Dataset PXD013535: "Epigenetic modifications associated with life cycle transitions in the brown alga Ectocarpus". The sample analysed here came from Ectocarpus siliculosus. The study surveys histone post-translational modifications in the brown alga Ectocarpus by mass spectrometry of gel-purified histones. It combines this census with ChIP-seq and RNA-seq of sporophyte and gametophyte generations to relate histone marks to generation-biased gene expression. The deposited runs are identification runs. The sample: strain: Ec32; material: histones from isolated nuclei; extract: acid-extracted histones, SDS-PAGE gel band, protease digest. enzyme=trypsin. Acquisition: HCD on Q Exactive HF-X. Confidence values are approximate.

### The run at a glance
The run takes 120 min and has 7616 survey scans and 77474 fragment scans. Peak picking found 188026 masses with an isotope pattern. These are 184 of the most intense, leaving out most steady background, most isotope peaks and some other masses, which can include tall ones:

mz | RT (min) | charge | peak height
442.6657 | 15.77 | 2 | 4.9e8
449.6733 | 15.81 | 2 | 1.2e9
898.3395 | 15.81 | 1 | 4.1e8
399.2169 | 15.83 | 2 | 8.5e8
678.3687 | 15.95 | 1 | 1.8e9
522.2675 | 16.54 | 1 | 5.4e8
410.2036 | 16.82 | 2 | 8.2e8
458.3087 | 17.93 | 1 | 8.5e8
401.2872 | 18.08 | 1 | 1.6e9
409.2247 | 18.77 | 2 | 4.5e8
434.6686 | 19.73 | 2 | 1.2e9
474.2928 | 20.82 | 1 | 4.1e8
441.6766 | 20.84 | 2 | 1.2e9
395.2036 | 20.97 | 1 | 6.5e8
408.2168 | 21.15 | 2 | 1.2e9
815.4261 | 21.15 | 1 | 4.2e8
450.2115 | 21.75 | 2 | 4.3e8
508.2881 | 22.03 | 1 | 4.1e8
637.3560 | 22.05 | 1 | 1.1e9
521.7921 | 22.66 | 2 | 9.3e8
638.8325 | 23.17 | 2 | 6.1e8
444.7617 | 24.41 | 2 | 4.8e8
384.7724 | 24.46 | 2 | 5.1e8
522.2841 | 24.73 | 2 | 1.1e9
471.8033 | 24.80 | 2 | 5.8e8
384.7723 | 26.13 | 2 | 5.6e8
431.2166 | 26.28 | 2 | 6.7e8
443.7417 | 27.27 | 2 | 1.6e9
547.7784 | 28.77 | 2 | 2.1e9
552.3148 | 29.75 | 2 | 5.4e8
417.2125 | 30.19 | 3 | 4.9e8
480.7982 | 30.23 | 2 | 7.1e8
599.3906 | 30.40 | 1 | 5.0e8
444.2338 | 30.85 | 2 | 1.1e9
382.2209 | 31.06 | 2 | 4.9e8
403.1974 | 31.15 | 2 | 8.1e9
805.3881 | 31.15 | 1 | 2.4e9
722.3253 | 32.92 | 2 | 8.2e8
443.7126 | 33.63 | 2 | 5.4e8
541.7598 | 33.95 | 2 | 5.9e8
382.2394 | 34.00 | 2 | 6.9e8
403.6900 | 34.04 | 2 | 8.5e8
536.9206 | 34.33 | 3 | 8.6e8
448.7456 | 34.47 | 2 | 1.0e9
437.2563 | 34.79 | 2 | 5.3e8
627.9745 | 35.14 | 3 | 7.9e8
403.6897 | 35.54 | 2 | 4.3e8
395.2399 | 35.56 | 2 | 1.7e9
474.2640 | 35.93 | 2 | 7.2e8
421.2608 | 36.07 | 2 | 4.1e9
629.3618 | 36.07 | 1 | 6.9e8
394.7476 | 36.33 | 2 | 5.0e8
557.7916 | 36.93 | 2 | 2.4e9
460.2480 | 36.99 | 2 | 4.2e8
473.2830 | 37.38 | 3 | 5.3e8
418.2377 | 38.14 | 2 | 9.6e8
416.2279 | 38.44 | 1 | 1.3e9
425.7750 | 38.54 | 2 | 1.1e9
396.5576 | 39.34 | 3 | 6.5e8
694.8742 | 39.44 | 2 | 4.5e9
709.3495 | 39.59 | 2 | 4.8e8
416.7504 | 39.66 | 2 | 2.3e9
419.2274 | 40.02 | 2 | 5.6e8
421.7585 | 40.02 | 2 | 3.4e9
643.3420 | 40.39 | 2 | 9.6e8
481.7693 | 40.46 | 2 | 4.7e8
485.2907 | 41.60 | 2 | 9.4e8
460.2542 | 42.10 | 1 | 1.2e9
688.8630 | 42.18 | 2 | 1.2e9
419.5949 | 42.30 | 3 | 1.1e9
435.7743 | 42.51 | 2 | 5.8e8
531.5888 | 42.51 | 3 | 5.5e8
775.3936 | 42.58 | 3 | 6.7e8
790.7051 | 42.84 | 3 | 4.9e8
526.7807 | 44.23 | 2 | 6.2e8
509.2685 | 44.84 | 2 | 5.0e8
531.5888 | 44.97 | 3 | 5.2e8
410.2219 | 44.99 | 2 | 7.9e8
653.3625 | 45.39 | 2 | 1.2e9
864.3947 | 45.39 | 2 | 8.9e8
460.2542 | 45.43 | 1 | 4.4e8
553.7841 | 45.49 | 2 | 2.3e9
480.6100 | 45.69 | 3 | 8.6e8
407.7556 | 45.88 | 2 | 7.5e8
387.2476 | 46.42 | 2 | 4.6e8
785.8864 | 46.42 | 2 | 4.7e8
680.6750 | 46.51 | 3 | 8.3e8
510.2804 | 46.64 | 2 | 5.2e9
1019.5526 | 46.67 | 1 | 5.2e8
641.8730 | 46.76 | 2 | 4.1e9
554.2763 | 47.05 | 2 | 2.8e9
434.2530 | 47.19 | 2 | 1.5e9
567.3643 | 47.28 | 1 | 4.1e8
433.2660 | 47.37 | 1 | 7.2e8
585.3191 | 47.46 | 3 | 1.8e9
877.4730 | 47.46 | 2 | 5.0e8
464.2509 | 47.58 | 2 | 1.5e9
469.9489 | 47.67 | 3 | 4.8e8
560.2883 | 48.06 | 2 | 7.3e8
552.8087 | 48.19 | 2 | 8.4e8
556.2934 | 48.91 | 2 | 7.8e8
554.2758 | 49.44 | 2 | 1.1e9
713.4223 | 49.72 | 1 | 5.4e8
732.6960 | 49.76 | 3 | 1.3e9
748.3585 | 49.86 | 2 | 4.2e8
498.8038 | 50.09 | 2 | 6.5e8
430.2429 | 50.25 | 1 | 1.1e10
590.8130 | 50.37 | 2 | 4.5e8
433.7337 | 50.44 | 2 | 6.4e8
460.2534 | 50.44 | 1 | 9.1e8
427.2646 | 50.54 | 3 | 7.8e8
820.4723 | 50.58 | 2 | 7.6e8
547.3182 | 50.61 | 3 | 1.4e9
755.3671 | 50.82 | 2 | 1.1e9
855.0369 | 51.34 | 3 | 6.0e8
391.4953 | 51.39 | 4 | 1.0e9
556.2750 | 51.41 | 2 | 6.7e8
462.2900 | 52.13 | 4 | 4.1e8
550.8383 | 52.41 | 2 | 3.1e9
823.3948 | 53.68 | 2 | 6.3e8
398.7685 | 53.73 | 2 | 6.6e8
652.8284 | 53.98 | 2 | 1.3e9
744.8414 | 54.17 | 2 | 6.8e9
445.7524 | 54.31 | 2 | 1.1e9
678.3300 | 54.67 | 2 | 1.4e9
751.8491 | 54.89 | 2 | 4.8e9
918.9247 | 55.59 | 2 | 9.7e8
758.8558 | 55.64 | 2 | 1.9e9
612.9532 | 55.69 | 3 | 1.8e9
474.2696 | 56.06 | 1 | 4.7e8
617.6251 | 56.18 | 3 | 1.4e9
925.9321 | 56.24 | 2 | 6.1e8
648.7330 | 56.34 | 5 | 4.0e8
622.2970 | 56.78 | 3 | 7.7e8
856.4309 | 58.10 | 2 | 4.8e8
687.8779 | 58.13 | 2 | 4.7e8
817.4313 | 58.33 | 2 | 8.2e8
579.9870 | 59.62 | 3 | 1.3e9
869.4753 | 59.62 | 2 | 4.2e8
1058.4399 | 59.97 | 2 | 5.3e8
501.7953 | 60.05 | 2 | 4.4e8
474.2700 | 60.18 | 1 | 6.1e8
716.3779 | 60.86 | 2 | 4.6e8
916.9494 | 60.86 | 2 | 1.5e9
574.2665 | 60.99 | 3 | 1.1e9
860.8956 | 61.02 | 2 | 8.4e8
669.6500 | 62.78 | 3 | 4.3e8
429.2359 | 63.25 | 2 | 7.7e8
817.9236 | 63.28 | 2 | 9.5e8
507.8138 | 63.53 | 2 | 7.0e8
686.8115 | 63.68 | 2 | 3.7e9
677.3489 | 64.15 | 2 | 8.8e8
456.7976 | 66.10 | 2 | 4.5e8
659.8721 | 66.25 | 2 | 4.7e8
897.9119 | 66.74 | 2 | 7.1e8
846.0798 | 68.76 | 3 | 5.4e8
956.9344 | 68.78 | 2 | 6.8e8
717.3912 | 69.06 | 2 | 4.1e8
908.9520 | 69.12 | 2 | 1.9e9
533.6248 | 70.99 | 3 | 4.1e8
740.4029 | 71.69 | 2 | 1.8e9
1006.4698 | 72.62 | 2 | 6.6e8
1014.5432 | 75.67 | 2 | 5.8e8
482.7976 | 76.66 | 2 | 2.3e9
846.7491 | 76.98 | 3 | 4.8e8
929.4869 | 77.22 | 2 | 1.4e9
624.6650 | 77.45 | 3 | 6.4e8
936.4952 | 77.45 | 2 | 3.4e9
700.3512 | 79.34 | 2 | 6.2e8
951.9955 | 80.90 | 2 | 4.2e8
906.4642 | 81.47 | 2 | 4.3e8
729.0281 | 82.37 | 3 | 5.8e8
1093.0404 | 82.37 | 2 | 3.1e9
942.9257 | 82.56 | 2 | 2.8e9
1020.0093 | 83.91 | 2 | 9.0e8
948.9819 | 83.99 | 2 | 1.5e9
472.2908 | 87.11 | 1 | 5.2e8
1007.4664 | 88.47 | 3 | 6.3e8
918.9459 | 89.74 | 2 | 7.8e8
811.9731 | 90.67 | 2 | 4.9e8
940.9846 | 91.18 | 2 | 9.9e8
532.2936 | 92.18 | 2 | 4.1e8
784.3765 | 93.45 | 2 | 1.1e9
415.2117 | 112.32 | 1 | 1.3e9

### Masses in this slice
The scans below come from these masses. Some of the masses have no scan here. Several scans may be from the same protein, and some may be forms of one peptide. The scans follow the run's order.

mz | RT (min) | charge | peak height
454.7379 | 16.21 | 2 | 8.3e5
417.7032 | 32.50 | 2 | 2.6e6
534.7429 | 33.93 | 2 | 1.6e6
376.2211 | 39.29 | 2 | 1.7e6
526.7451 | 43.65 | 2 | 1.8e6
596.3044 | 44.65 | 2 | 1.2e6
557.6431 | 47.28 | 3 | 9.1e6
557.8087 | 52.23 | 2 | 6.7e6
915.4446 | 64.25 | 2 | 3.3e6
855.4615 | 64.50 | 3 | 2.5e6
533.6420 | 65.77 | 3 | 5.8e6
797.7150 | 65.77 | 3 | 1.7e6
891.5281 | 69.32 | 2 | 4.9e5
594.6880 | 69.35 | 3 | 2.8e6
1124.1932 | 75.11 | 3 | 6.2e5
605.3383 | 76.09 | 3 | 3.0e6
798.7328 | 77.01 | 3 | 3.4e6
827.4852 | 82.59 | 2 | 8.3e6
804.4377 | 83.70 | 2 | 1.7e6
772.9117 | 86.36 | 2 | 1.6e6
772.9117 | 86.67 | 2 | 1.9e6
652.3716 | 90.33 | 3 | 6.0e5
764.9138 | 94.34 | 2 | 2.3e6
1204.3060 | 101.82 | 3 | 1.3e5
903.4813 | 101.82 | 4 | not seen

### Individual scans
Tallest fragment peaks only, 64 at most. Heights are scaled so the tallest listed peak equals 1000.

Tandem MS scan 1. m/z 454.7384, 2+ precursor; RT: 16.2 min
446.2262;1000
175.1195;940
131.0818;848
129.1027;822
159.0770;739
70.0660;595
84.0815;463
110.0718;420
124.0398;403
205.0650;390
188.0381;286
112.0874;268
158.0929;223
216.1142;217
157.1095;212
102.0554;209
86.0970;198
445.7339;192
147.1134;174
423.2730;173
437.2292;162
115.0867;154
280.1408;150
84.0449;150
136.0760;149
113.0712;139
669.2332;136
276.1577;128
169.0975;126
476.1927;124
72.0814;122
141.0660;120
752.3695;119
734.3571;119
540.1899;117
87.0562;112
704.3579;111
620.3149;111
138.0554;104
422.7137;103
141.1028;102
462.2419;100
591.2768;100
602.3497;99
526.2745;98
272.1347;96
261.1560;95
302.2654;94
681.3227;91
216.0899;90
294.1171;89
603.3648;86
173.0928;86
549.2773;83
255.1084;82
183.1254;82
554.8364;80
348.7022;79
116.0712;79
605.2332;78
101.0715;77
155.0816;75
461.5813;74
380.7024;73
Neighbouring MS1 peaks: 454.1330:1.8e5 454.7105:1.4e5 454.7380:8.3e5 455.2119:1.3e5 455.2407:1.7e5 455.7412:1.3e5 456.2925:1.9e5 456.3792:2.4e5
Proposed sequence: RAYASANR
Certainty: 99%
Not ruled out: n/a
Source protein: Pyruvate carboxylase (PYC, D8LCR8)
Peak identities:
446.23,precursor-NH3++
175.12,y1+
112.09,imm(R-NH3)
158.09,y1-NH3+
157.11,y1-H2O+
445.73,precursor-H2O++
136.08,imm(Y)
752.37,y7+
734.36,b7+
87.06,imm(N)
620.31,b6+
462.24,b4+
272.13,y2-NH3+
681.32,y6+
549.28,b5+

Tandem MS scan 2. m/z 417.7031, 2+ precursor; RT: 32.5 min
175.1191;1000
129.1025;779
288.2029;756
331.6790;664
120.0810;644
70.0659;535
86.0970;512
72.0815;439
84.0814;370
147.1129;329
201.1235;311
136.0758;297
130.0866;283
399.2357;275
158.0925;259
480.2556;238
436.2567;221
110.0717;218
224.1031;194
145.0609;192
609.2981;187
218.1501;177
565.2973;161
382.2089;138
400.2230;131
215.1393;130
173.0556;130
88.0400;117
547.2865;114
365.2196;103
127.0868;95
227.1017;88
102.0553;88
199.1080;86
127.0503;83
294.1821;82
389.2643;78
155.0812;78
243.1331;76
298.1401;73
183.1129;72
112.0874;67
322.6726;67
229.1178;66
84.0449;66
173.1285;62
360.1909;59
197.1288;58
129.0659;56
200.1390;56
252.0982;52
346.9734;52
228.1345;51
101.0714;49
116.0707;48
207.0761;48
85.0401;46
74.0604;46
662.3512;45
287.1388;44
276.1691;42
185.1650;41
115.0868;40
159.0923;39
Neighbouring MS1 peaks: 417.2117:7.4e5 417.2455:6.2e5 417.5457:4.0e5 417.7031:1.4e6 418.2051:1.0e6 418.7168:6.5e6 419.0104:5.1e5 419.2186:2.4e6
Proposed sequence: DGPEAFAK
Certainty: 99%
Not ruled out: n/a
Source protein: Pyruvate carboxylase (PYC, D8LCR8)
Peak identities:
129.10,y1-H2O+
331.68,y6++
120.08,imm(F)
70.07,imm(P)
84.08,imm(K-NH3)
147.11,y1+
201.12,y2-NH3+
130.09,y1-NH3+
436.26,y4+
145.06,a2+
218.15,y2+
565.30,y5+
173.06,b2+
88.04,a1+
547.29,y5-H2O+
365.22,y3+
102.06,imm(E)
298.14,internal PEA
322.67,y6-H2O++
84.04,imm(E-H2O)
360.19,y7++
200.14,y2-H2O+
252.10,b3-H2O+
662.35,y6+

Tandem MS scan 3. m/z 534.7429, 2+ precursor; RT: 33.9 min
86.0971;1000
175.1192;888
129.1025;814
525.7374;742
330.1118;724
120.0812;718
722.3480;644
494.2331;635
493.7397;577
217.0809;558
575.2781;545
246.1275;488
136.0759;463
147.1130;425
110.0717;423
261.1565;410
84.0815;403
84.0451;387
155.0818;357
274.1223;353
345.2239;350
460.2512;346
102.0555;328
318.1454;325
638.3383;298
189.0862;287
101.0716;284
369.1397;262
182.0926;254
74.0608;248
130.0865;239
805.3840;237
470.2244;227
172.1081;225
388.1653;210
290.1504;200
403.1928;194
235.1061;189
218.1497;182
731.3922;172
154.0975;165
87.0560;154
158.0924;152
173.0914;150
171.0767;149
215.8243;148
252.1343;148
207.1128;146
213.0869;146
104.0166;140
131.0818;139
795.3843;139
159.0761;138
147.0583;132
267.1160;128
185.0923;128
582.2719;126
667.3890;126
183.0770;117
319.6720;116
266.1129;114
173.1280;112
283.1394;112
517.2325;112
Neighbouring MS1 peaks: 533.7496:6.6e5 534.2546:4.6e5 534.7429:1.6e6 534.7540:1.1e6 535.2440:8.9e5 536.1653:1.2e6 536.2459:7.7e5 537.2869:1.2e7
Proposed sequence: QAM(ox)FDDAVR
Certainty: 99%
Not ruled out: n/a
Source protein: Pyruvate carboxylase (PYC, D8LCR8)
Peak identities:
175.12,y1+
525.74,precursor-H2O++
330.11,b3-NH3+
120.08,imm(F)
722.35,y6+
575.28,y5+
84.05,imm(Q-NH3)
345.22,y3+
460.25,y4+
101.07,a1+
182.09,b2-H2O+
805.38,y7-CH4SO+
172.11,a2+
158.09,y1-NH3+
183.08,b2-NH3+
283.14,b3-CH4SO+

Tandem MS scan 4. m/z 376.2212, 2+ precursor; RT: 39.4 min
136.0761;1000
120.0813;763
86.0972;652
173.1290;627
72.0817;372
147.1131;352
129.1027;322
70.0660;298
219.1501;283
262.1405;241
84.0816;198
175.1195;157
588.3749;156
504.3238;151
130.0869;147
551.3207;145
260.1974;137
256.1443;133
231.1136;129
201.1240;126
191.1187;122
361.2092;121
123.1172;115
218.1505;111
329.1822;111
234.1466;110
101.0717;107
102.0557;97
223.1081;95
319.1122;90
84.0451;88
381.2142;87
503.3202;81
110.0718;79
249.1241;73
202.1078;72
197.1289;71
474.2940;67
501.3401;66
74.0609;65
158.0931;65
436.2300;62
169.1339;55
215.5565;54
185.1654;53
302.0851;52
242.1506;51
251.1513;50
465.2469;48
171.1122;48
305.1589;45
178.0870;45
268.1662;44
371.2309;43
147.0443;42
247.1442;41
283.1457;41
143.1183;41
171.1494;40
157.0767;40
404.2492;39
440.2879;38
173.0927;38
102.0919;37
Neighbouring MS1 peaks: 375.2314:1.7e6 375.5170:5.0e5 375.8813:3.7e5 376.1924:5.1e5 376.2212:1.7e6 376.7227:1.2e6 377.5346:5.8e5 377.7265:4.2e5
Proposed sequence: none found

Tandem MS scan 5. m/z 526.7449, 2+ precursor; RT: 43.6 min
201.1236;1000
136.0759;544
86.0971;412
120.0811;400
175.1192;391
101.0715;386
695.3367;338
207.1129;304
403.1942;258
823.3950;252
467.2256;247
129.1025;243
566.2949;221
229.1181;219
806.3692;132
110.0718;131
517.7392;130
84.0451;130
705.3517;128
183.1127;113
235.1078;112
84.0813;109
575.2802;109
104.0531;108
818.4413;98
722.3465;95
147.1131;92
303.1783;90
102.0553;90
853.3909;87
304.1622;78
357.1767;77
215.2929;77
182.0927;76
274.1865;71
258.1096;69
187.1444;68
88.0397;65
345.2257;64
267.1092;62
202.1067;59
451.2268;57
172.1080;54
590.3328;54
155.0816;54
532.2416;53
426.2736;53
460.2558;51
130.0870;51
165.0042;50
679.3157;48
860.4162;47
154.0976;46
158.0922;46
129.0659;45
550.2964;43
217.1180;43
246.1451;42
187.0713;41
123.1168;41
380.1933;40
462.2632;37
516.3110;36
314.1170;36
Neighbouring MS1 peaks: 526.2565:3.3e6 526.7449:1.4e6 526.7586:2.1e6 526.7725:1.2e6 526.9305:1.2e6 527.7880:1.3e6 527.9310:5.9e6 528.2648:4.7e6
Against scan 3, this peptide measures about 16.00 Da lighter. The peaks in common include scan 3's y1+, y3+, y4+, y5+ and y6+.
Proposed sequence: QAMFDDAVR
Certainty: 99%
Not ruled out: n/a
Source protein: Pyruvate carboxylase (PYC, D8LCR8)
Peak identities:
120.08,imm(F)
175.12,y1+
101.07,a1+
517.74,precursor-H2O++
84.05,imm(Q-NH3)
575.28,y5+
104.05,imm(M)
722.35,y6+
853.39,y7+
182.09,b2-H2O+
274.19,y2+
88.04,imm(D)
345.23,y3+
172.11,a2+
460.26,y4+
158.09,y1-NH3+
314.12,b3-NH3+
Looks chimeric with: DLQEVYER (2+), giving b2+ 229.12, y2+ 304.16, b3+ 357.18, y3+ 467.23, y4+ 566.29, y5+ 695.34, y6+ 823.40

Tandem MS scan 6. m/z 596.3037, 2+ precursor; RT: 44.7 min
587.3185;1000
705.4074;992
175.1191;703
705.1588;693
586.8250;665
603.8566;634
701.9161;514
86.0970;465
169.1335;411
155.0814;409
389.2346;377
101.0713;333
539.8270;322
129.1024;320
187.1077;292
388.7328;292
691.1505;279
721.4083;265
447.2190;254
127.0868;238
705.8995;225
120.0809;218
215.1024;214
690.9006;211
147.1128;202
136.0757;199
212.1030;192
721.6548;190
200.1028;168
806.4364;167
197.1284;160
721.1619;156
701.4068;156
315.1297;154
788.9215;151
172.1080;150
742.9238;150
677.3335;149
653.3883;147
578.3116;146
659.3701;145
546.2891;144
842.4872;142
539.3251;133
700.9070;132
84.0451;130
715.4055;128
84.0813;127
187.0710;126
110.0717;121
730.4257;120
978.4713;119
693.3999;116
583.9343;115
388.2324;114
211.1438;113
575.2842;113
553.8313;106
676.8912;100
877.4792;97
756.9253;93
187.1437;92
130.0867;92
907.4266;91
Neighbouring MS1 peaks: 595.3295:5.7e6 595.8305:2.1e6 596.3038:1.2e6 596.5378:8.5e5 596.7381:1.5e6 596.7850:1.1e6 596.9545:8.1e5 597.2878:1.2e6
Proposed sequence: ADQAFLVGQDK
Certainty: 90%
Not ruled out: n/a
Source protein: Pyruvate carboxylase (PYC, D8LCR8)
Peak identities:
86.10,imm(L/I)
101.07,imm(Q)
129.10,y1-H2O+
447.22,y4+
120.08,imm(F)
147.11,y1+
806.44,y7+
315.13,b3+
659.37,y6+
546.29,y5+
84.05,imm(Q-NH3)
84.08,imm(K-NH3)
187.07,b2+
877.48,y8+
130.09,y1-NH3+

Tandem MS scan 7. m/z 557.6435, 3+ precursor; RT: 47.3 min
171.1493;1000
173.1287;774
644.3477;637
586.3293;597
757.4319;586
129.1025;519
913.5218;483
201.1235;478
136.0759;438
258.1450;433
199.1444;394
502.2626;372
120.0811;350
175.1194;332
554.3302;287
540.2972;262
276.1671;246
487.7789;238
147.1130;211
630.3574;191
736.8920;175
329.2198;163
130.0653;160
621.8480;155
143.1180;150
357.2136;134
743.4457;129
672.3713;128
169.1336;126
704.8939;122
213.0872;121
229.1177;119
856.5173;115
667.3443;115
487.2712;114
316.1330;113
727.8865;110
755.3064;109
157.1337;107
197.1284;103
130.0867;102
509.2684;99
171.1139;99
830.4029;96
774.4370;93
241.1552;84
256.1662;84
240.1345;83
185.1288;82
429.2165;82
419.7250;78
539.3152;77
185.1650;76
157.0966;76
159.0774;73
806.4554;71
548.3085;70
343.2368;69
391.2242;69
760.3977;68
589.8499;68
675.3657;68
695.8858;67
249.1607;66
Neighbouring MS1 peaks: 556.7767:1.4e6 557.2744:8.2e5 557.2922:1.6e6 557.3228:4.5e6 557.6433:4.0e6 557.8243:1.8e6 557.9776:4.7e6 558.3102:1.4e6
Proposed sequence: VVETAPAM(ox)LLKPETR
Certainty: 99%
Not ruled out: n/a
Source protein: Pyruvate carboxylase (PYC, D8LCR8)
Peak identities:
171.15,a2+
586.33,y10++
199.14,b2+
502.26,y4+
175.12,y1+
554.33,y10-CH4SO++
276.17,y2+
630.36,y5+
736.89,y13++
621.85,y11++
743.45,y6+
672.37,y12++
704.89,y13-CH4SO++
316.13,internal PAM(ox)
727.89,y13-H2O++
240.13,internal APA
429.22,internal PAM(ox)L
589.85,y11-CH4SO++
Looks chimeric with: TVGVLGGGQLGR (2+), giving b2+ 201.12, b3+ 258.15, b4+ 357.21, y7+ 644.35, y8+ 757.43, y10+ 913.52

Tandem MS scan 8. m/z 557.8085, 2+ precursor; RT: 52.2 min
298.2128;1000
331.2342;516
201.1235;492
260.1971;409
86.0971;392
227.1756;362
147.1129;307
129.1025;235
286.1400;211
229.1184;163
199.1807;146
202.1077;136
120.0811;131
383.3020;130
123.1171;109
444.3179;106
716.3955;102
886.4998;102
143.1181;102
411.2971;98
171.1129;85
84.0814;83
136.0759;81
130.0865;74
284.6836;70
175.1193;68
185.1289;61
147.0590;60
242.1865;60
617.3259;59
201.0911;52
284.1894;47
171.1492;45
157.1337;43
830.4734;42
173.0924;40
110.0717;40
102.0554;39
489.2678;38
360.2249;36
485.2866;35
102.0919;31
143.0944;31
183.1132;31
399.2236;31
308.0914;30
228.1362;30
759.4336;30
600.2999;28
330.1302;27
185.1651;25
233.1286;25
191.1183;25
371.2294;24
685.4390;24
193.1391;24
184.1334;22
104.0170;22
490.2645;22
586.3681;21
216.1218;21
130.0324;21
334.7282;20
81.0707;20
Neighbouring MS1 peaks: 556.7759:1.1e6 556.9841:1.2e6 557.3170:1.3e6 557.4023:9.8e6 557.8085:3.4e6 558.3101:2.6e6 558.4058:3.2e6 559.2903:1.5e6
Proposed sequence: DLGLVQENVK
Certainty: 99%
Not ruled out: n/a
Source protein: Pyruvate carboxylase (PYC, D8LCR8)
Peak identities:
201.12,a2+
86.10,imm(L/I)
147.11,y1+
129.10,y1-H2O+
286.14,b3+
229.12,b2+
716.40,y6+
886.50,y8+
84.08,imm(K-NH3)
130.09,y1-NH3+
617.33,y5+
102.06,imm(E)
489.27,y4+
360.22,y3+
399.22,b4+
600.30,y5-NH3+
371.23,a4+

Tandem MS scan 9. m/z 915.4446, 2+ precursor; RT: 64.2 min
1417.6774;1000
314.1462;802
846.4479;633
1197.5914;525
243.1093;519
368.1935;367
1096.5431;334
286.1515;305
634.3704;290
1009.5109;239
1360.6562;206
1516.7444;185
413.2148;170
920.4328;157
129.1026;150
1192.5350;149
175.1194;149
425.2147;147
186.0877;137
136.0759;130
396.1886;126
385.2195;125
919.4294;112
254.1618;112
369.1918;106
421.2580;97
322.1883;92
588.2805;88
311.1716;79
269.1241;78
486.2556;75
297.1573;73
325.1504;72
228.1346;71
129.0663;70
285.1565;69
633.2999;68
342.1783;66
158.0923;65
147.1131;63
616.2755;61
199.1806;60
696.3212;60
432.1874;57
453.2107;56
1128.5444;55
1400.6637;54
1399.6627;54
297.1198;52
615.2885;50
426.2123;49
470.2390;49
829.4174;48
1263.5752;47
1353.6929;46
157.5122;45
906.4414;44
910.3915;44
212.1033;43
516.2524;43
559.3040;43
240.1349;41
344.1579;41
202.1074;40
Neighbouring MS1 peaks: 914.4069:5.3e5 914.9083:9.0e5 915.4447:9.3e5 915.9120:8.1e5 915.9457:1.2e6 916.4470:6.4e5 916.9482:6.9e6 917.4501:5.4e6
Proposed sequence: GANAVGYTSYPDNVVFR
Certainty: 99%
Not ruled out: n/a
Source protein: Pyruvate carboxylase (PYC, D8LCR8)
Peak identities:
1417.68,y12+
314.15,b4+
846.45,y7+
1197.59,y10+
243.11,b3+
1096.54,y9+
286.15,a4+
634.37,y5+
1009.51,y8+
1360.66,y11+
1516.74,y13+
413.21,b5+
175.12,y1+
186.09,internal AN
136.08,imm(Y)
396.19,b5-NH3+
385.22,a5+
421.26,y3+
322.19,y2+
228.13,internal AVG
129.07,b2+
285.16,internal NAV
633.30,b7+
342.18,internal NAVG
158.09,y1-NH3+
616.28,b7-NH3+
453.21,b6-NH3+
1400.66,y12-H2O+ M+1
1399.66,y12-H2O+
297.12,b4-NH3+
615.29,b7-H2O+
470.24,b6+
829.42,y7-NH3+
906.44,precursor-H2O++

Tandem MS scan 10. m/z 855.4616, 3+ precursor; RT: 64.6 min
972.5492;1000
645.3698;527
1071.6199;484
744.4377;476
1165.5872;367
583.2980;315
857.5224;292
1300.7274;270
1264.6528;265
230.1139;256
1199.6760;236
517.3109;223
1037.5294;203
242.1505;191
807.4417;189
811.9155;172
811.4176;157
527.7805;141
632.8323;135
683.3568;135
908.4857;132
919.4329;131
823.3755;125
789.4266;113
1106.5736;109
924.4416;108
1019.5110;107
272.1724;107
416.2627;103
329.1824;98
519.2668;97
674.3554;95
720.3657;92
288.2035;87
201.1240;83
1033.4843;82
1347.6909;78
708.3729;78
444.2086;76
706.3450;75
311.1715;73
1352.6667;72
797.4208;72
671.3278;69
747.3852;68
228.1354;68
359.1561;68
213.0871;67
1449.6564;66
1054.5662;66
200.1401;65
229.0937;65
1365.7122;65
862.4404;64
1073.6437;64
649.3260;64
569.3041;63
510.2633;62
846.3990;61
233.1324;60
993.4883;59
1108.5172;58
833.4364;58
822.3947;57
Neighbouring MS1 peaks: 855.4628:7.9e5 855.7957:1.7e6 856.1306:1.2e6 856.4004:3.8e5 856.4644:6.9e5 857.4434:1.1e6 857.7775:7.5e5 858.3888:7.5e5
Proposed sequence: IQVEHTVTEQVTQVDLVQTQIR
Certainty: 99%
Not ruled out: n/a
Source protein: Pyruvate carboxylase (PYC, D8LCR8)
Peak identities:
972.55,y8+
645.37,y5+
1071.62,y9+
744.44,y6+
1165.59,b10+
583.30,b10++
857.52,y7+
1300.73,y11+
1264.65,b11+
230.11,internal TQ
1199.68,y10+
517.31,y4+
1037.53,b9+
242.15,b2+
807.44,b7+
632.83,b11++
683.36,b12++
908.49,b8+
789.43,b7-H2O+
1019.51,b9-H2O+
416.26,y3+
329.18,internal QVT
519.27,b9++
674.36,b12-H2O++
288.20,y2+
201.12,internal TV
1347.69,b12-H2O+
708.37,b6+
444.21,internal TQVD
311.17,internal QVT-H2O
747.39,b13++
228.14,internal QV
359.16,internal TEQ
200.14,internal QV-CO
1365.71,b12+
510.26,b9-H2O++

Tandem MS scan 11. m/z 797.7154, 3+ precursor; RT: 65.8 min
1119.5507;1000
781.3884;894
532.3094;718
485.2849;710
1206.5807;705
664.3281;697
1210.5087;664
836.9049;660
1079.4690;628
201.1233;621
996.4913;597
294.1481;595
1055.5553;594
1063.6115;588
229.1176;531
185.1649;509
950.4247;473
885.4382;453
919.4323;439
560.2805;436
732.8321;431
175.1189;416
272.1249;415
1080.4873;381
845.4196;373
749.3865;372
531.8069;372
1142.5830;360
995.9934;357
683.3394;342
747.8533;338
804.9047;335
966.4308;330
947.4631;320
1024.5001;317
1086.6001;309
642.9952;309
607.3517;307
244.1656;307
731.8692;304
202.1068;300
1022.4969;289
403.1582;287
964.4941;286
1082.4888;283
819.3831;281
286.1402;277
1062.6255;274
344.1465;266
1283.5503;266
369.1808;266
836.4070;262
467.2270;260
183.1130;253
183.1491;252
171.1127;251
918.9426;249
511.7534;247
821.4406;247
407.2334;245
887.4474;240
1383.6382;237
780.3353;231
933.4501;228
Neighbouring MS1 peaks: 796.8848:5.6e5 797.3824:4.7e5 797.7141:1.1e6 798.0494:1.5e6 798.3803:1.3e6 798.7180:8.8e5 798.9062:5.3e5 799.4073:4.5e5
Proposed sequence: IDDGPGFQGANISPHYDSLLM(ox)K
Certainty: 99%
Not ruled out: n/a
Source protein: Pyruvate carboxylase (PYC, D8LCR8)
Peak identities:
1119.55,y9+
781.39,y14++
1206.58,y10+
836.90,y15-NH3++
201.12,a2+
996.49,y18++ M+1
294.15,y2+
1055.56,y9-CH4SO+
229.12,b2+
885.44,y7+
560.28,y9++
845.42,y15++
749.39,y14-CH4SO++
1142.58,y10-CH4SO+
995.99,y18++
683.34,y19+++
947.46,y17++
1024.50,y19++
607.35,y5+
1022.50,y8+
344.15,b3+
836.41,y15-H2O++
918.94,y16++
511.75,y8++
821.44,y7-CH4SO+
407.23,y3+

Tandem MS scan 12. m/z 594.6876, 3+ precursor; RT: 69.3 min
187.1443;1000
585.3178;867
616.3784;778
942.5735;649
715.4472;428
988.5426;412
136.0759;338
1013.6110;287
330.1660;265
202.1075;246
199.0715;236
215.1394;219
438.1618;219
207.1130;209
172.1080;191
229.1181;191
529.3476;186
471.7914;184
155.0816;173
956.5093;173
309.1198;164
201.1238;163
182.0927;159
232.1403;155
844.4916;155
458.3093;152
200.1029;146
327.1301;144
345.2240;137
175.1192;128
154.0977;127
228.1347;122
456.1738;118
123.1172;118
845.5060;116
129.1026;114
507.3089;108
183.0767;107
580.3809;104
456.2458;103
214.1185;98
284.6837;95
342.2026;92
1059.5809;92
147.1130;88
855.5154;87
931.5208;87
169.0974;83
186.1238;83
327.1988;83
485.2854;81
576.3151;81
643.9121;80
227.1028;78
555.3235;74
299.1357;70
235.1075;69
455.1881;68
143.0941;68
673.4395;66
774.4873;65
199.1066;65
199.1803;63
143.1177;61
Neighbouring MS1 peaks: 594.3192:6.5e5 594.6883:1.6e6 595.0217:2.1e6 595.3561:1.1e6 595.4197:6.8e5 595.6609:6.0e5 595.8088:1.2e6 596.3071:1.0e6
Proposed sequence: TIDLLNVAPATSVALRK
Certainty: 99%
Not ruled out: n/a
Source protein: Pyruvate carboxylase (PYC, D8LCR8)
Peak identities:
187.14,a2+
942.57,y9+
1013.61,y10+
330.17,b3+
215.14,b2+
471.79,y9++
129.10,y1-H2O+
507.31,y10++
456.25,internal DLLN
342.20,internal IDL
147.11,y1+
673.44,y6+
774.49,y7+

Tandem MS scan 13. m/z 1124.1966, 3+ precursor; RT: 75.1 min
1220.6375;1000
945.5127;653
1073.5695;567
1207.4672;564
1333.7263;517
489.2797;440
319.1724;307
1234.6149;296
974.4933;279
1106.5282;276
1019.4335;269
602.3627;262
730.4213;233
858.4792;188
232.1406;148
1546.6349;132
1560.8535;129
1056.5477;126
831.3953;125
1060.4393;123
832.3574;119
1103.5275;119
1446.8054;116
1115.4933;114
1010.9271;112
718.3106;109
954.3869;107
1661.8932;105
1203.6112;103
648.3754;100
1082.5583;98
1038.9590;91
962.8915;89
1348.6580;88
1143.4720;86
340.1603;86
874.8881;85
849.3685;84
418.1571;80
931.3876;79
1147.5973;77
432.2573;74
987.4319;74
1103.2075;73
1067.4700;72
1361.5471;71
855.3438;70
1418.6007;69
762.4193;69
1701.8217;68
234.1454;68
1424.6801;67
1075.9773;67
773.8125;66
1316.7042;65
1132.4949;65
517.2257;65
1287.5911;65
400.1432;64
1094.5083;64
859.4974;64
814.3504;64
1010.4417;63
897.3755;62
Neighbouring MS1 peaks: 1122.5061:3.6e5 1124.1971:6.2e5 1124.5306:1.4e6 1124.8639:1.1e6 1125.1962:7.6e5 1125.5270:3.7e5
Proposed sequence: SGSADVYNHEM(ox)PGGQYTNLLFQSQQLGLSGR
Certainty: 99%
Not ruled out: n/a
Source protein: Pyruvate carboxylase (PYC, D8LCR8)
Peak identities:
1220.64,y11+
945.51,y9+
1073.57,y10+
1207.47,b11+
1333.73,y12+
489.28,y5+
319.17,y3+
1019.43,b19++
602.36,y6+
730.42,y7+
858.48,y8+
232.14,y2+
1546.63,b15+
1560.85,y14+
1056.55,y10-NH3+
1060.44,b10+
1446.81,y13+
1010.93,b19-NH3++
954.39,b18-NH3++
1661.89,y15+
1203.61,y11-NH3+
1082.56,y20++
962.89,b18++
1143.47,b11-CH4SO+
340.16,internal PGGQ
418.16,b5+
931.39,b9+
432.26,y4+
1067.47,b20-NH3++
1361.55,b13+
855.34,b16++
1075.98,b20++
773.81,b15++
1316.70,y12-NH3+
517.23,b6+
400.14,b5-H2O+

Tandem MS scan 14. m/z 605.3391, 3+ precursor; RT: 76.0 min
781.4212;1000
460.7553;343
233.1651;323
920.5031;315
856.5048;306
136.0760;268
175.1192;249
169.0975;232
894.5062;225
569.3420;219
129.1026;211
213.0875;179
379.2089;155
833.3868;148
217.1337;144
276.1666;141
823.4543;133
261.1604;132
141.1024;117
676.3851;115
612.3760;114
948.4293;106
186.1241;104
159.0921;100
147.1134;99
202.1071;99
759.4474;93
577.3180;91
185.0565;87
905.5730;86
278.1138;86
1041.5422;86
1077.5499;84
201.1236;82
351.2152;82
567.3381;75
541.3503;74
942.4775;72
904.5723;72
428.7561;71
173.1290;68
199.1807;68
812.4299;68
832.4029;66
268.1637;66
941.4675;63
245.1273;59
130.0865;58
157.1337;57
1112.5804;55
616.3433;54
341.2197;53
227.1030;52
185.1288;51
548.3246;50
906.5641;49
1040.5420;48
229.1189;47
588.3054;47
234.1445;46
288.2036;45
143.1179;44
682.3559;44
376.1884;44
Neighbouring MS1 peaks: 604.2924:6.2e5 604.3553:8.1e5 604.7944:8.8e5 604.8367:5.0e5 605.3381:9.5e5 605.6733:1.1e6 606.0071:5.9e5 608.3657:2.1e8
Proposed sequence: IREAVPDIPFQM(ox)LLR
Certainty: 98%
Not ruled out: n/a
Source protein: Pyruvate carboxylase (PYC, D8LCR8)
Peak identities:
781.42,b7+
460.76,y7++
920.50,y7+
856.50,y7-CH4SO+
175.12,y1+
894.51,b8+
569.34,b5+
276.17,b5-H2O++
823.45,y6+
676.39,y5+
759.45,y6-CH4SO+
541.35,a5+
428.76,y7-CH4SO++
268.16,internal AVP
548.32,y4+
288.20,y2+

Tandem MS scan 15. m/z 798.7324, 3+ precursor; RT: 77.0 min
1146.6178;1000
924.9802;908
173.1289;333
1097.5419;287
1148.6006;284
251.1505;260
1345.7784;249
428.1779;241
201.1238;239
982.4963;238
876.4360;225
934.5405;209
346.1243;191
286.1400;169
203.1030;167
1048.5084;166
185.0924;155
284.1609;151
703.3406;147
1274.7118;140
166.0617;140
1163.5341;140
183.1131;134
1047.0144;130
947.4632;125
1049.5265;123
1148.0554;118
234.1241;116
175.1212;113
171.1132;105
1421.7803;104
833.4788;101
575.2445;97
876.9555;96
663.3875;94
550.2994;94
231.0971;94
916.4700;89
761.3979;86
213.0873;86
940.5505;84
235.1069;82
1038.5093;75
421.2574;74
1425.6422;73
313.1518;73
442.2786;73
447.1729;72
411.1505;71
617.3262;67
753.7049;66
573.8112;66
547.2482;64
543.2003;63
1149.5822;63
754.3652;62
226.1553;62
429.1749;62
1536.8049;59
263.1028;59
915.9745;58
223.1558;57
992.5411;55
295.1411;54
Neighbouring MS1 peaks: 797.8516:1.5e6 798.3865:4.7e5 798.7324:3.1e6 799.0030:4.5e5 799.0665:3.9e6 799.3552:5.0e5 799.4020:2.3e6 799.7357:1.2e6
Proposed sequence: VTTEDPSQDFKPDTGLIEVFR
Certainty: 99%
Not ruled out: n/a
Source protein: Pyruvate carboxylase (PYC, D8LCR8)
Peak identities:
1146.62,y10+
924.98,y16++
173.13,a2+
1097.54,y19++
428.18,internal DPSQ
201.12,b2+
982.50,y17++
934.54,y8+
346.12,internal TED
203.10,internal TT
185.09,internal PS
284.16,b3-H2O+
703.34,internal PSQDFK
1274.71,y11+
183.11,b2-H2O+
1047.01,y18++
1148.06,y20++
175.12,y1+
171.11,internal GL
1421.78,y12+
833.48,y7+
575.24,internal PSQDF
663.39,y5+
550.30,y4+
231.10,internal TE
916.47,y16-NH3++
213.09,internal DP
235.11,internal DF-CO
1038.51,y18-NH3++
421.26,y3+
313.15,internal PSQ
447.17,internal TTED
573.81,y10++
226.16,internal KP
1536.80,y13+
263.10,internal DF
915.97,y16-H2O++
295.14,internal PSQ-H2O

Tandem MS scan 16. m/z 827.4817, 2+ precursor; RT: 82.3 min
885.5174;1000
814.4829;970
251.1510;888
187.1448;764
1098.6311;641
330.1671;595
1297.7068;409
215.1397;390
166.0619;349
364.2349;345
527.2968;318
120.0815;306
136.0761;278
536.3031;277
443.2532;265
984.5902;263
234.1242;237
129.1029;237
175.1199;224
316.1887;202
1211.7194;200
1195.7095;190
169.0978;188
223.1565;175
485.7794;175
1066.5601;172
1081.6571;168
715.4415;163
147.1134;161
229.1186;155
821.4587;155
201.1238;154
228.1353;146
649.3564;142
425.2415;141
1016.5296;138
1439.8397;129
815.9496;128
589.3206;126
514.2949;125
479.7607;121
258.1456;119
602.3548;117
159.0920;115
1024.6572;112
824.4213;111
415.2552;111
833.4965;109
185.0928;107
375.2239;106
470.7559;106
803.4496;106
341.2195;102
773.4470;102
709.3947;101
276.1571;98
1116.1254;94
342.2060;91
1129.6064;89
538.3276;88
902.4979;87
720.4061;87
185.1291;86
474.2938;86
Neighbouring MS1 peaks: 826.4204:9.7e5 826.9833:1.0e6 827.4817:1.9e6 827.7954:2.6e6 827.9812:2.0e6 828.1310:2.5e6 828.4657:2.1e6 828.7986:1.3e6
Against scan 12, this peptide measures about 128.09 Da lighter. The peaks in common include scan 12's b2+ and b3+. Moved by the same mass: that scan's y9+ to 814.48 (y8+ here), y10+ to 885.52 (y9+ here).
Proposed sequence: TIDLLNVAPATSVALR
Certainty: 99%
Not ruled out: n/a
Source protein: Pyruvate carboxylase (PYC, D8LCR8)
Peak identities:
885.52,y9+
814.48,y8+
187.14,a2+
1098.63,y11+
330.17,b3+
215.14,b2+
443.25,b4+
984.59,y10+
175.12,y1+
1211.72,y12+
425.24,b4-H2O+
1439.84,y14+
258.15,internal SVA
415.26,a4+
341.22,internal LLN
342.21,internal IDL
538.33,b5-H2O+

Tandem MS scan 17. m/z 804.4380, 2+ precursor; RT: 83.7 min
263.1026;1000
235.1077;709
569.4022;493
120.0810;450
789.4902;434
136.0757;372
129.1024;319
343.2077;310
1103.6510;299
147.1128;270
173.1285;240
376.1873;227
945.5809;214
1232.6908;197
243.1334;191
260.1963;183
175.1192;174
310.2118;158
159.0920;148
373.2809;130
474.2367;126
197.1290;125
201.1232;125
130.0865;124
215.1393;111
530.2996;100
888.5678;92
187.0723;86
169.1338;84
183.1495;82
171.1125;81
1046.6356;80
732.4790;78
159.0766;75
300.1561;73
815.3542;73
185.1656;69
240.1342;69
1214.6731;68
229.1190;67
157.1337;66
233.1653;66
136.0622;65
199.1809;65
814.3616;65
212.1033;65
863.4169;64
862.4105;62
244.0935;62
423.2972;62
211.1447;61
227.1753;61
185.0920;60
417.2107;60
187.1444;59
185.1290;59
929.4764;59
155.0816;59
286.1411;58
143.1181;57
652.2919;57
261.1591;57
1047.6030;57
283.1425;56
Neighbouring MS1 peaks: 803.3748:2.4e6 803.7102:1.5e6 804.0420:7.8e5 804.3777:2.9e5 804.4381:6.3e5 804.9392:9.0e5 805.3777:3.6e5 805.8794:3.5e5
Proposed sequence: DFIEGTGVGYPVIIK
Certainty: 99%
Not ruled out: n/a
Source protein: Pyruvate carboxylase (PYC, D8LCR8)
Peak identities:
263.10,b2+
235.11,a2+
569.40,y5+
120.08,imm(F)
789.49,y7+
136.08,imm(Y)
129.10,y1-H2O+
1103.65,y11+
147.11,y1+
376.19,b3+
945.58,y9+
1232.69,y12+
243.13,internal IE
260.20,y2+
310.21,internal PVI
373.28,y3+
197.13,internal PV
130.09,y1-NH3+
215.14,internal IE-CO
888.57,y8+
187.07,internal EG
169.13,internal PV-CO
1046.64,y10+
159.08,internal GT
300.16,internal IEG
1214.67,y12-H2O+
233.17,internal FI-CO
199.18,internal II-CO
423.30,internal PVII
227.18,internal II
417.21,internal VGYP
261.16,internal FI

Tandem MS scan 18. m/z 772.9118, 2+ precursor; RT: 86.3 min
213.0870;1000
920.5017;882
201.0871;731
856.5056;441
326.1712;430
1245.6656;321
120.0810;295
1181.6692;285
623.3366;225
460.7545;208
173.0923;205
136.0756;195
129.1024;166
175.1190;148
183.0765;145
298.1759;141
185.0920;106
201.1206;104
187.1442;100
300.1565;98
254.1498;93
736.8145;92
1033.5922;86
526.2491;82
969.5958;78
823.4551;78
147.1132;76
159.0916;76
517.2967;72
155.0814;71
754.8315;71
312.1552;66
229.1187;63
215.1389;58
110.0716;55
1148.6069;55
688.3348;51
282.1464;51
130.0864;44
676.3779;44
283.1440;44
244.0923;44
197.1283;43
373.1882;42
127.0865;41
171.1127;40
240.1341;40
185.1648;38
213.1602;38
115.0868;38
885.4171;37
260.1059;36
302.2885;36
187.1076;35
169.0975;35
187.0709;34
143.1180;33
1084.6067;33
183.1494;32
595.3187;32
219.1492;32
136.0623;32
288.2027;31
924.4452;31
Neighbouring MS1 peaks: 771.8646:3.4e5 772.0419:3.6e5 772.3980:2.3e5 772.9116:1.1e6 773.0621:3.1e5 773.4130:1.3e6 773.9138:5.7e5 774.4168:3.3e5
Compared with scan 14, this peptide measures about 269.19 Da lighter. Recurring here: scan 14's y1+, y2+, y5+, y6+, y7+ and y7++. Shifted by that mass: that scan's b5+ to 300.16 (b3+ here).
Proposed sequence: EAVPDIPFQM(ox)LLR
Certainty: 99%
Not ruled out: n/a
Source protein: Pyruvate carboxylase (PYC, D8LCR8)
Peak identities:
213.09,internal PD
920.50,y7+
201.09,b2+
856.51,y7-CH4SO+
326.17,internal PDI
1245.67,y10+
120.08,imm(F)
1181.67,y10-CH4SO+
623.34,y10++
460.75,y7++
173.09,a2+
175.12,y1+
183.08,b2-H2O+
185.09,internal PD-CO
300.16,b3+
1033.59,y8+
823.46,y6+
517.30,y8++
312.16,internal VPD
229.12,internal DI
1148.61,y9+
282.15,b3-H2O+
676.38,y5+
197.13,internal VP
373.19,internal PFQ
171.11,internal AV
143.12,internal AV-CO
288.20,y2+

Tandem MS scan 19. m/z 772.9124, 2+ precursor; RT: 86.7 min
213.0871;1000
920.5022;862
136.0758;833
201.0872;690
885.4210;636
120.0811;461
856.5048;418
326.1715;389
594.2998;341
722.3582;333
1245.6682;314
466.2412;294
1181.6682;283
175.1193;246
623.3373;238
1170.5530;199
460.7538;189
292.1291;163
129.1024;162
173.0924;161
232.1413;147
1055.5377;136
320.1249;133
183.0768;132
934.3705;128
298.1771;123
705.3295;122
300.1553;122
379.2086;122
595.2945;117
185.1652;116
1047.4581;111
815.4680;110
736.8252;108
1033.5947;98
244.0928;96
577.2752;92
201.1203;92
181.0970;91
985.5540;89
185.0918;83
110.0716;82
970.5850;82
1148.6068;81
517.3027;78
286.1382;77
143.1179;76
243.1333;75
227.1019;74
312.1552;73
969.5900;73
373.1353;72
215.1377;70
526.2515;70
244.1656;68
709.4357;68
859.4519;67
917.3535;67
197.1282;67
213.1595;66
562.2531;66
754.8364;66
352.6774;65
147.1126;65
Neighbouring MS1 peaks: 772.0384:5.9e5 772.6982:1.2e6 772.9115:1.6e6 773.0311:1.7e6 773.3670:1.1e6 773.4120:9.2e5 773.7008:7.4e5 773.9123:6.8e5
The same precursor as scan 18 and at about the same time. Recurring here: that scan's y1+, y7+, y7++, y8+, y8++, y9+, y10+ and y10++.
Proposed sequence: EAVPDIPFQM(ox)LLR
Certainty: 99%
Not ruled out: n/a
Source protein: Pyruvate carboxylase (PYC, D8LCR8)
Peak identities:
920.50,y7+
201.09,b2+
120.08,imm(F)
856.50,y7-CH4SO+
326.17,internal PDI
1245.67,y10+
1181.67,y10-CH4SO+
175.12,y1+
623.34,y10++
460.75,y7++
173.09,a2+
183.08,b2-H2O+
300.16,b3+
1033.59,y8+
970.59,y8-CH4SO+ M+1
1148.61,y9+
517.30,y8++
312.16,internal VPD
969.59,y8-CH4SO+

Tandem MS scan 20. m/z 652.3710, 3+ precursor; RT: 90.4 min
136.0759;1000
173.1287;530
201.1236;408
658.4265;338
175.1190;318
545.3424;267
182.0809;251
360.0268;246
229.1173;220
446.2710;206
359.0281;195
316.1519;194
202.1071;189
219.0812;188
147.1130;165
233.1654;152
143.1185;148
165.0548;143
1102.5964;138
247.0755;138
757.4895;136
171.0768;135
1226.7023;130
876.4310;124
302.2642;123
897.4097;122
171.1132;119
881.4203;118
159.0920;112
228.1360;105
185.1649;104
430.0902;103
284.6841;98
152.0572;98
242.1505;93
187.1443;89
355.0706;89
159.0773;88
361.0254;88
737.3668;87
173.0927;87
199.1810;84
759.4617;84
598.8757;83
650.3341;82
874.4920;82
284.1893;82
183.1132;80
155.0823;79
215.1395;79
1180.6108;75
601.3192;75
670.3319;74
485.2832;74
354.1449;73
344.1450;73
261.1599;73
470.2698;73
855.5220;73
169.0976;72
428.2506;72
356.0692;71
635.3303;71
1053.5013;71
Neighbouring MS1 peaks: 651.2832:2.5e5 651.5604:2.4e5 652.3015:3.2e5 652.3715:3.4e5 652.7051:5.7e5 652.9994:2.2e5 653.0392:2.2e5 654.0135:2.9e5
Proposed sequence: DMAGLLKPEAATVLVSALR
Certainty: 90%
Not ruled out: n/a
Source protein: Pyruvate carboxylase (PYC, D8LCR8)
Peak identities:
658.43,y6+
175.12,y1+
545.34,y5+
446.27,y4+
219.08,a2+
247.08,b2+
757.49,y7+
1226.70,y12+
1180.61,b12-H2O+

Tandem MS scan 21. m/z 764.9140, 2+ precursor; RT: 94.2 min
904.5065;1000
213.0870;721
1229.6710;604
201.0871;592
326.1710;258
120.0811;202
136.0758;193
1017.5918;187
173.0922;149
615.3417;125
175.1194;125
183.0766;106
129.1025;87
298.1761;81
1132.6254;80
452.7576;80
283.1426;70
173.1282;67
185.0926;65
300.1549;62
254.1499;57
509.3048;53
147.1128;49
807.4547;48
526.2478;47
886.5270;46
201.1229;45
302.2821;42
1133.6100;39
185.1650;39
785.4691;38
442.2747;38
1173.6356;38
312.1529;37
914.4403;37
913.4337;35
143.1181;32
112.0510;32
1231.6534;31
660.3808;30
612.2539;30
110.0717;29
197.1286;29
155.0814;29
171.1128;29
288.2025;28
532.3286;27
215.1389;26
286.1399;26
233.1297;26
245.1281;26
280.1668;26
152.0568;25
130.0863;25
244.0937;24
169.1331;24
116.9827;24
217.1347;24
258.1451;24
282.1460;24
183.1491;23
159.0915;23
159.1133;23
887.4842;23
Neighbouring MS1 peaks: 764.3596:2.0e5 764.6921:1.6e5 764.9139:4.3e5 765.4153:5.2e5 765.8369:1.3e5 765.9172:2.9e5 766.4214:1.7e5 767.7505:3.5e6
Against scan 18, the neutral mass is about 16.00 Da lighter. Recurring here: scan 18's b2+, b3+, y1+ and y2+. Shifted by that mass, divided by the ion's charge: that scan's y5+ to 660.38, y6+ to 807.45, y7+ to 904.51, y7++ to 452.76, y8+ to 1017.59.
Proposed sequence: EAVPDIPFQMLLR
Certainty: 99%
Not ruled out: n/a
Source protein: Pyruvate carboxylase (PYC, D8LCR8)
Peak identities:
904.51,y7+
213.09,internal PD
1229.67,y10+
201.09,b2+
326.17,internal PDI
120.08,imm(F)
1017.59,y8+
173.09,a2+
615.34,y10++
175.12,y1+
183.08,b2-H2O+
1132.63,y9+
452.76,y7++
185.09,internal PD-CO
300.15,b3+
509.30,y8++
807.45,y6+
312.15,internal VPD
143.12,internal AV-CO
660.38,y5+
197.13,internal VP
171.11,internal AV
288.20,y2+
532.33,y4+
245.13,internal PF
169.13,internal VP-CO
217.13,internal PF-CO
282.15,b3-H2O+
887.48,y7-NH3+

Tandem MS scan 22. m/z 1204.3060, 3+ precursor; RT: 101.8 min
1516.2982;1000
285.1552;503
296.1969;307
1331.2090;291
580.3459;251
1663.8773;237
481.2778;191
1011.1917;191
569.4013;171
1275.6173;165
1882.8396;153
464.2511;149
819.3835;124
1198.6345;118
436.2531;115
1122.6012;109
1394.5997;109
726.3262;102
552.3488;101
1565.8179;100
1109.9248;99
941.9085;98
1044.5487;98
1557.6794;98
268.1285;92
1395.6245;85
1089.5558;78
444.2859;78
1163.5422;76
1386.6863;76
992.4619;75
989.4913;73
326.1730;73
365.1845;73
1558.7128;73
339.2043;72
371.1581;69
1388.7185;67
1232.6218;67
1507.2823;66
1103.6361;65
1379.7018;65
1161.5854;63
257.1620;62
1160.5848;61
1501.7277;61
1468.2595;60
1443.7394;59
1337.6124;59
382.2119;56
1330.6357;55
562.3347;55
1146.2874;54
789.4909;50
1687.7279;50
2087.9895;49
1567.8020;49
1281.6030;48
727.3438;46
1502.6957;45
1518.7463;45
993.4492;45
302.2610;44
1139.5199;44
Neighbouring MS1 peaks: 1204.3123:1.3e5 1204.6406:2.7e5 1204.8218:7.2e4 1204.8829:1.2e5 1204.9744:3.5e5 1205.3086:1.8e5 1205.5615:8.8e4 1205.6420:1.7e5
Relative to scan 17, the neutral mass is about 2003.03 Da heavier. Recurring here: scan 17's y5+, y7+ and y11+.
Proposed sequence: QGVPVVPGTDGPVTTIEEARDFIEGTGVGYPVIIK
Certainty: 90%
Not ruled out: n/a
Source protein: Pyruvate carboxylase (PYC, D8LCR8)
Peak identities:
1516.30,y29++
285.16,b3+
296.20,internal VPV
1331.21,y25++
580.35,b6+
1663.88,y32++
481.28,b5+
569.40,y5+
464.25,b5-NH3+
1198.63,precursor-NH3+++
552.35,a6+
1565.82,y30++
268.13,b3-NH3+
989.49,b11-H2O+
365.18,b4-NH3+
371.16,internal PGTD
1388.72,y26++
1507.28,y29-H2O++
1103.64,y11+
1379.70,y26-H2O++
257.16,a3+
382.21,b4+
562.33,b6-H2O+
789.49,y7+

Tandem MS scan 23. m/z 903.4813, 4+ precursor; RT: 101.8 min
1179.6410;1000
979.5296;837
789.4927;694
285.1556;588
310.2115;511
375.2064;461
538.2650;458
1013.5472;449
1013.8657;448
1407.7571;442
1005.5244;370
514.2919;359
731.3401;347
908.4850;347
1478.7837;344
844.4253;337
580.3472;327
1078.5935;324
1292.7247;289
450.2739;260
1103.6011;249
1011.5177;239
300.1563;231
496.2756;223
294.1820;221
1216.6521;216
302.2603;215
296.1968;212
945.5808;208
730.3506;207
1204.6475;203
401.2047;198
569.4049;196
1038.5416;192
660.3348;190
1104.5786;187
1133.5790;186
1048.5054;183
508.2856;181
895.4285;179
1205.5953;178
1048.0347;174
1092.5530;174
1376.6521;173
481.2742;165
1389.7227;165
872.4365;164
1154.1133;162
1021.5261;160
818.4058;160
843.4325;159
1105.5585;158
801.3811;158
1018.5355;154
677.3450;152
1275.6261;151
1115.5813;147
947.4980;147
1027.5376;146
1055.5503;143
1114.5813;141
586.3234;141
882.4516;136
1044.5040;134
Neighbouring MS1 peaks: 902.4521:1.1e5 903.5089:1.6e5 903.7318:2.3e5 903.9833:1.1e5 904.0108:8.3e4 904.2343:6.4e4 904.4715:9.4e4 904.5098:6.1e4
Same neutral mass as scan 22, in a different charge state and at about the same time. Recurring here: that scan's b3+, b5+, b6+, y5+ and y7+.
Proposed sequence: QGVPVVPGTDGPVTTIEEARDFIEGTGVGYPVIIK
Certainty: 90%
Not ruled out: n/a
Source protein: Pyruvate carboxylase (PYC, D8LCR8)
Peak identities:
789.49,y7+
285.16,b3+
580.35,b6+
1103.60,y20++
945.58,y9+
1204.65,y22++
569.40,y5+
1038.54,y19-NH3++
1104.58,b12+
1133.58,b22++
481.27,b5+
1154.11,y21++
Looks chimeric with: ITLADITVASALVYPMK (2+), giving y3+ 375.21, b5+ 514.29, y9+ 979.53, y13+ 1407.76

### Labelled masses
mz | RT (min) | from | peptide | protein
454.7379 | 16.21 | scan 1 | RAYASANR | PYC
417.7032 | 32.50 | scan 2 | DGPEAFAK | PYC
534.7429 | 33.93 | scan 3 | QAM(ox)FDDAVR | PYC
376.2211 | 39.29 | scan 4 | unknown | -
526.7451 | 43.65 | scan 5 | QAMFDDAVR | PYC
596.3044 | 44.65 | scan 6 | ADQAFLVGQDK | PYC
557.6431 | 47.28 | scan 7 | VVETAPAM(ox)LLKPETR | PYC
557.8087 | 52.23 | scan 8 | DLGLVQENVK | PYC
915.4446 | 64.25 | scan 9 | GANAVGYTSYPDNVVFR | PYC
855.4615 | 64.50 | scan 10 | IQVEHTVTEQVTQVDLVQTQIR | PYC
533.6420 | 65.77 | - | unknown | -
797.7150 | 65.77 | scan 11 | IDDGPGFQGANISPHYDSLLM(ox)K | PYC
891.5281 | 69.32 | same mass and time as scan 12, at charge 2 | TIDLLNVAPATSVALRK | PYC
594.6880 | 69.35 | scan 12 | TIDLLNVAPATSVALRK | PYC
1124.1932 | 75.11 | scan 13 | SGSADVYNHEM(ox)PGGQYTNLLFQSQQLGLSGR | PYC
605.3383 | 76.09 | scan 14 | IREAVPDIPFQM(ox)LLR | PYC
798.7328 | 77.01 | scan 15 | VTTEDPSQDFKPDTGLIEVFR | PYC
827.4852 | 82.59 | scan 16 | TIDLLNVAPATSVALR | PYC
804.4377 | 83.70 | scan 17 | DFIEGTGVGYPVIIK | PYC
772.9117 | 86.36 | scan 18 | EAVPDIPFQM(ox)LLR | PYC
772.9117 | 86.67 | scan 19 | EAVPDIPFQM(ox)LLR | PYC
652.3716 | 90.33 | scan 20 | DMAGLLKPEAATVLVSALR | PYC
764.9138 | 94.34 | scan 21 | EAVPDIPFQMLLR | PYC
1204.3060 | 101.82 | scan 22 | QGVPVVPGTDGPVTTIEEARDFIEGTGVGYPVIIK | PYC
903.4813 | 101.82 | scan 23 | QGVPVVPGTDGPVTTIEEARDFIEGTGVGYPVIIK | PYC

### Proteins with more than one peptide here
- Scans 1, 2, 3, 5, 6, 7, 8, 9, 10, 11, 12, 13, 14, 15, 16, 17, 18, 19, 20, 21, 22 and 23: 18 peptides of Pyruvate carboxylase (PYC, D8LCR8). These scans cover residues 99-109, 181-215, 295-318, 350-371, 380-389, 399-419, 428-449, 577-584, 613-629, 659-690, 771-789, 883-913 and 919-926 of its 1152 residues.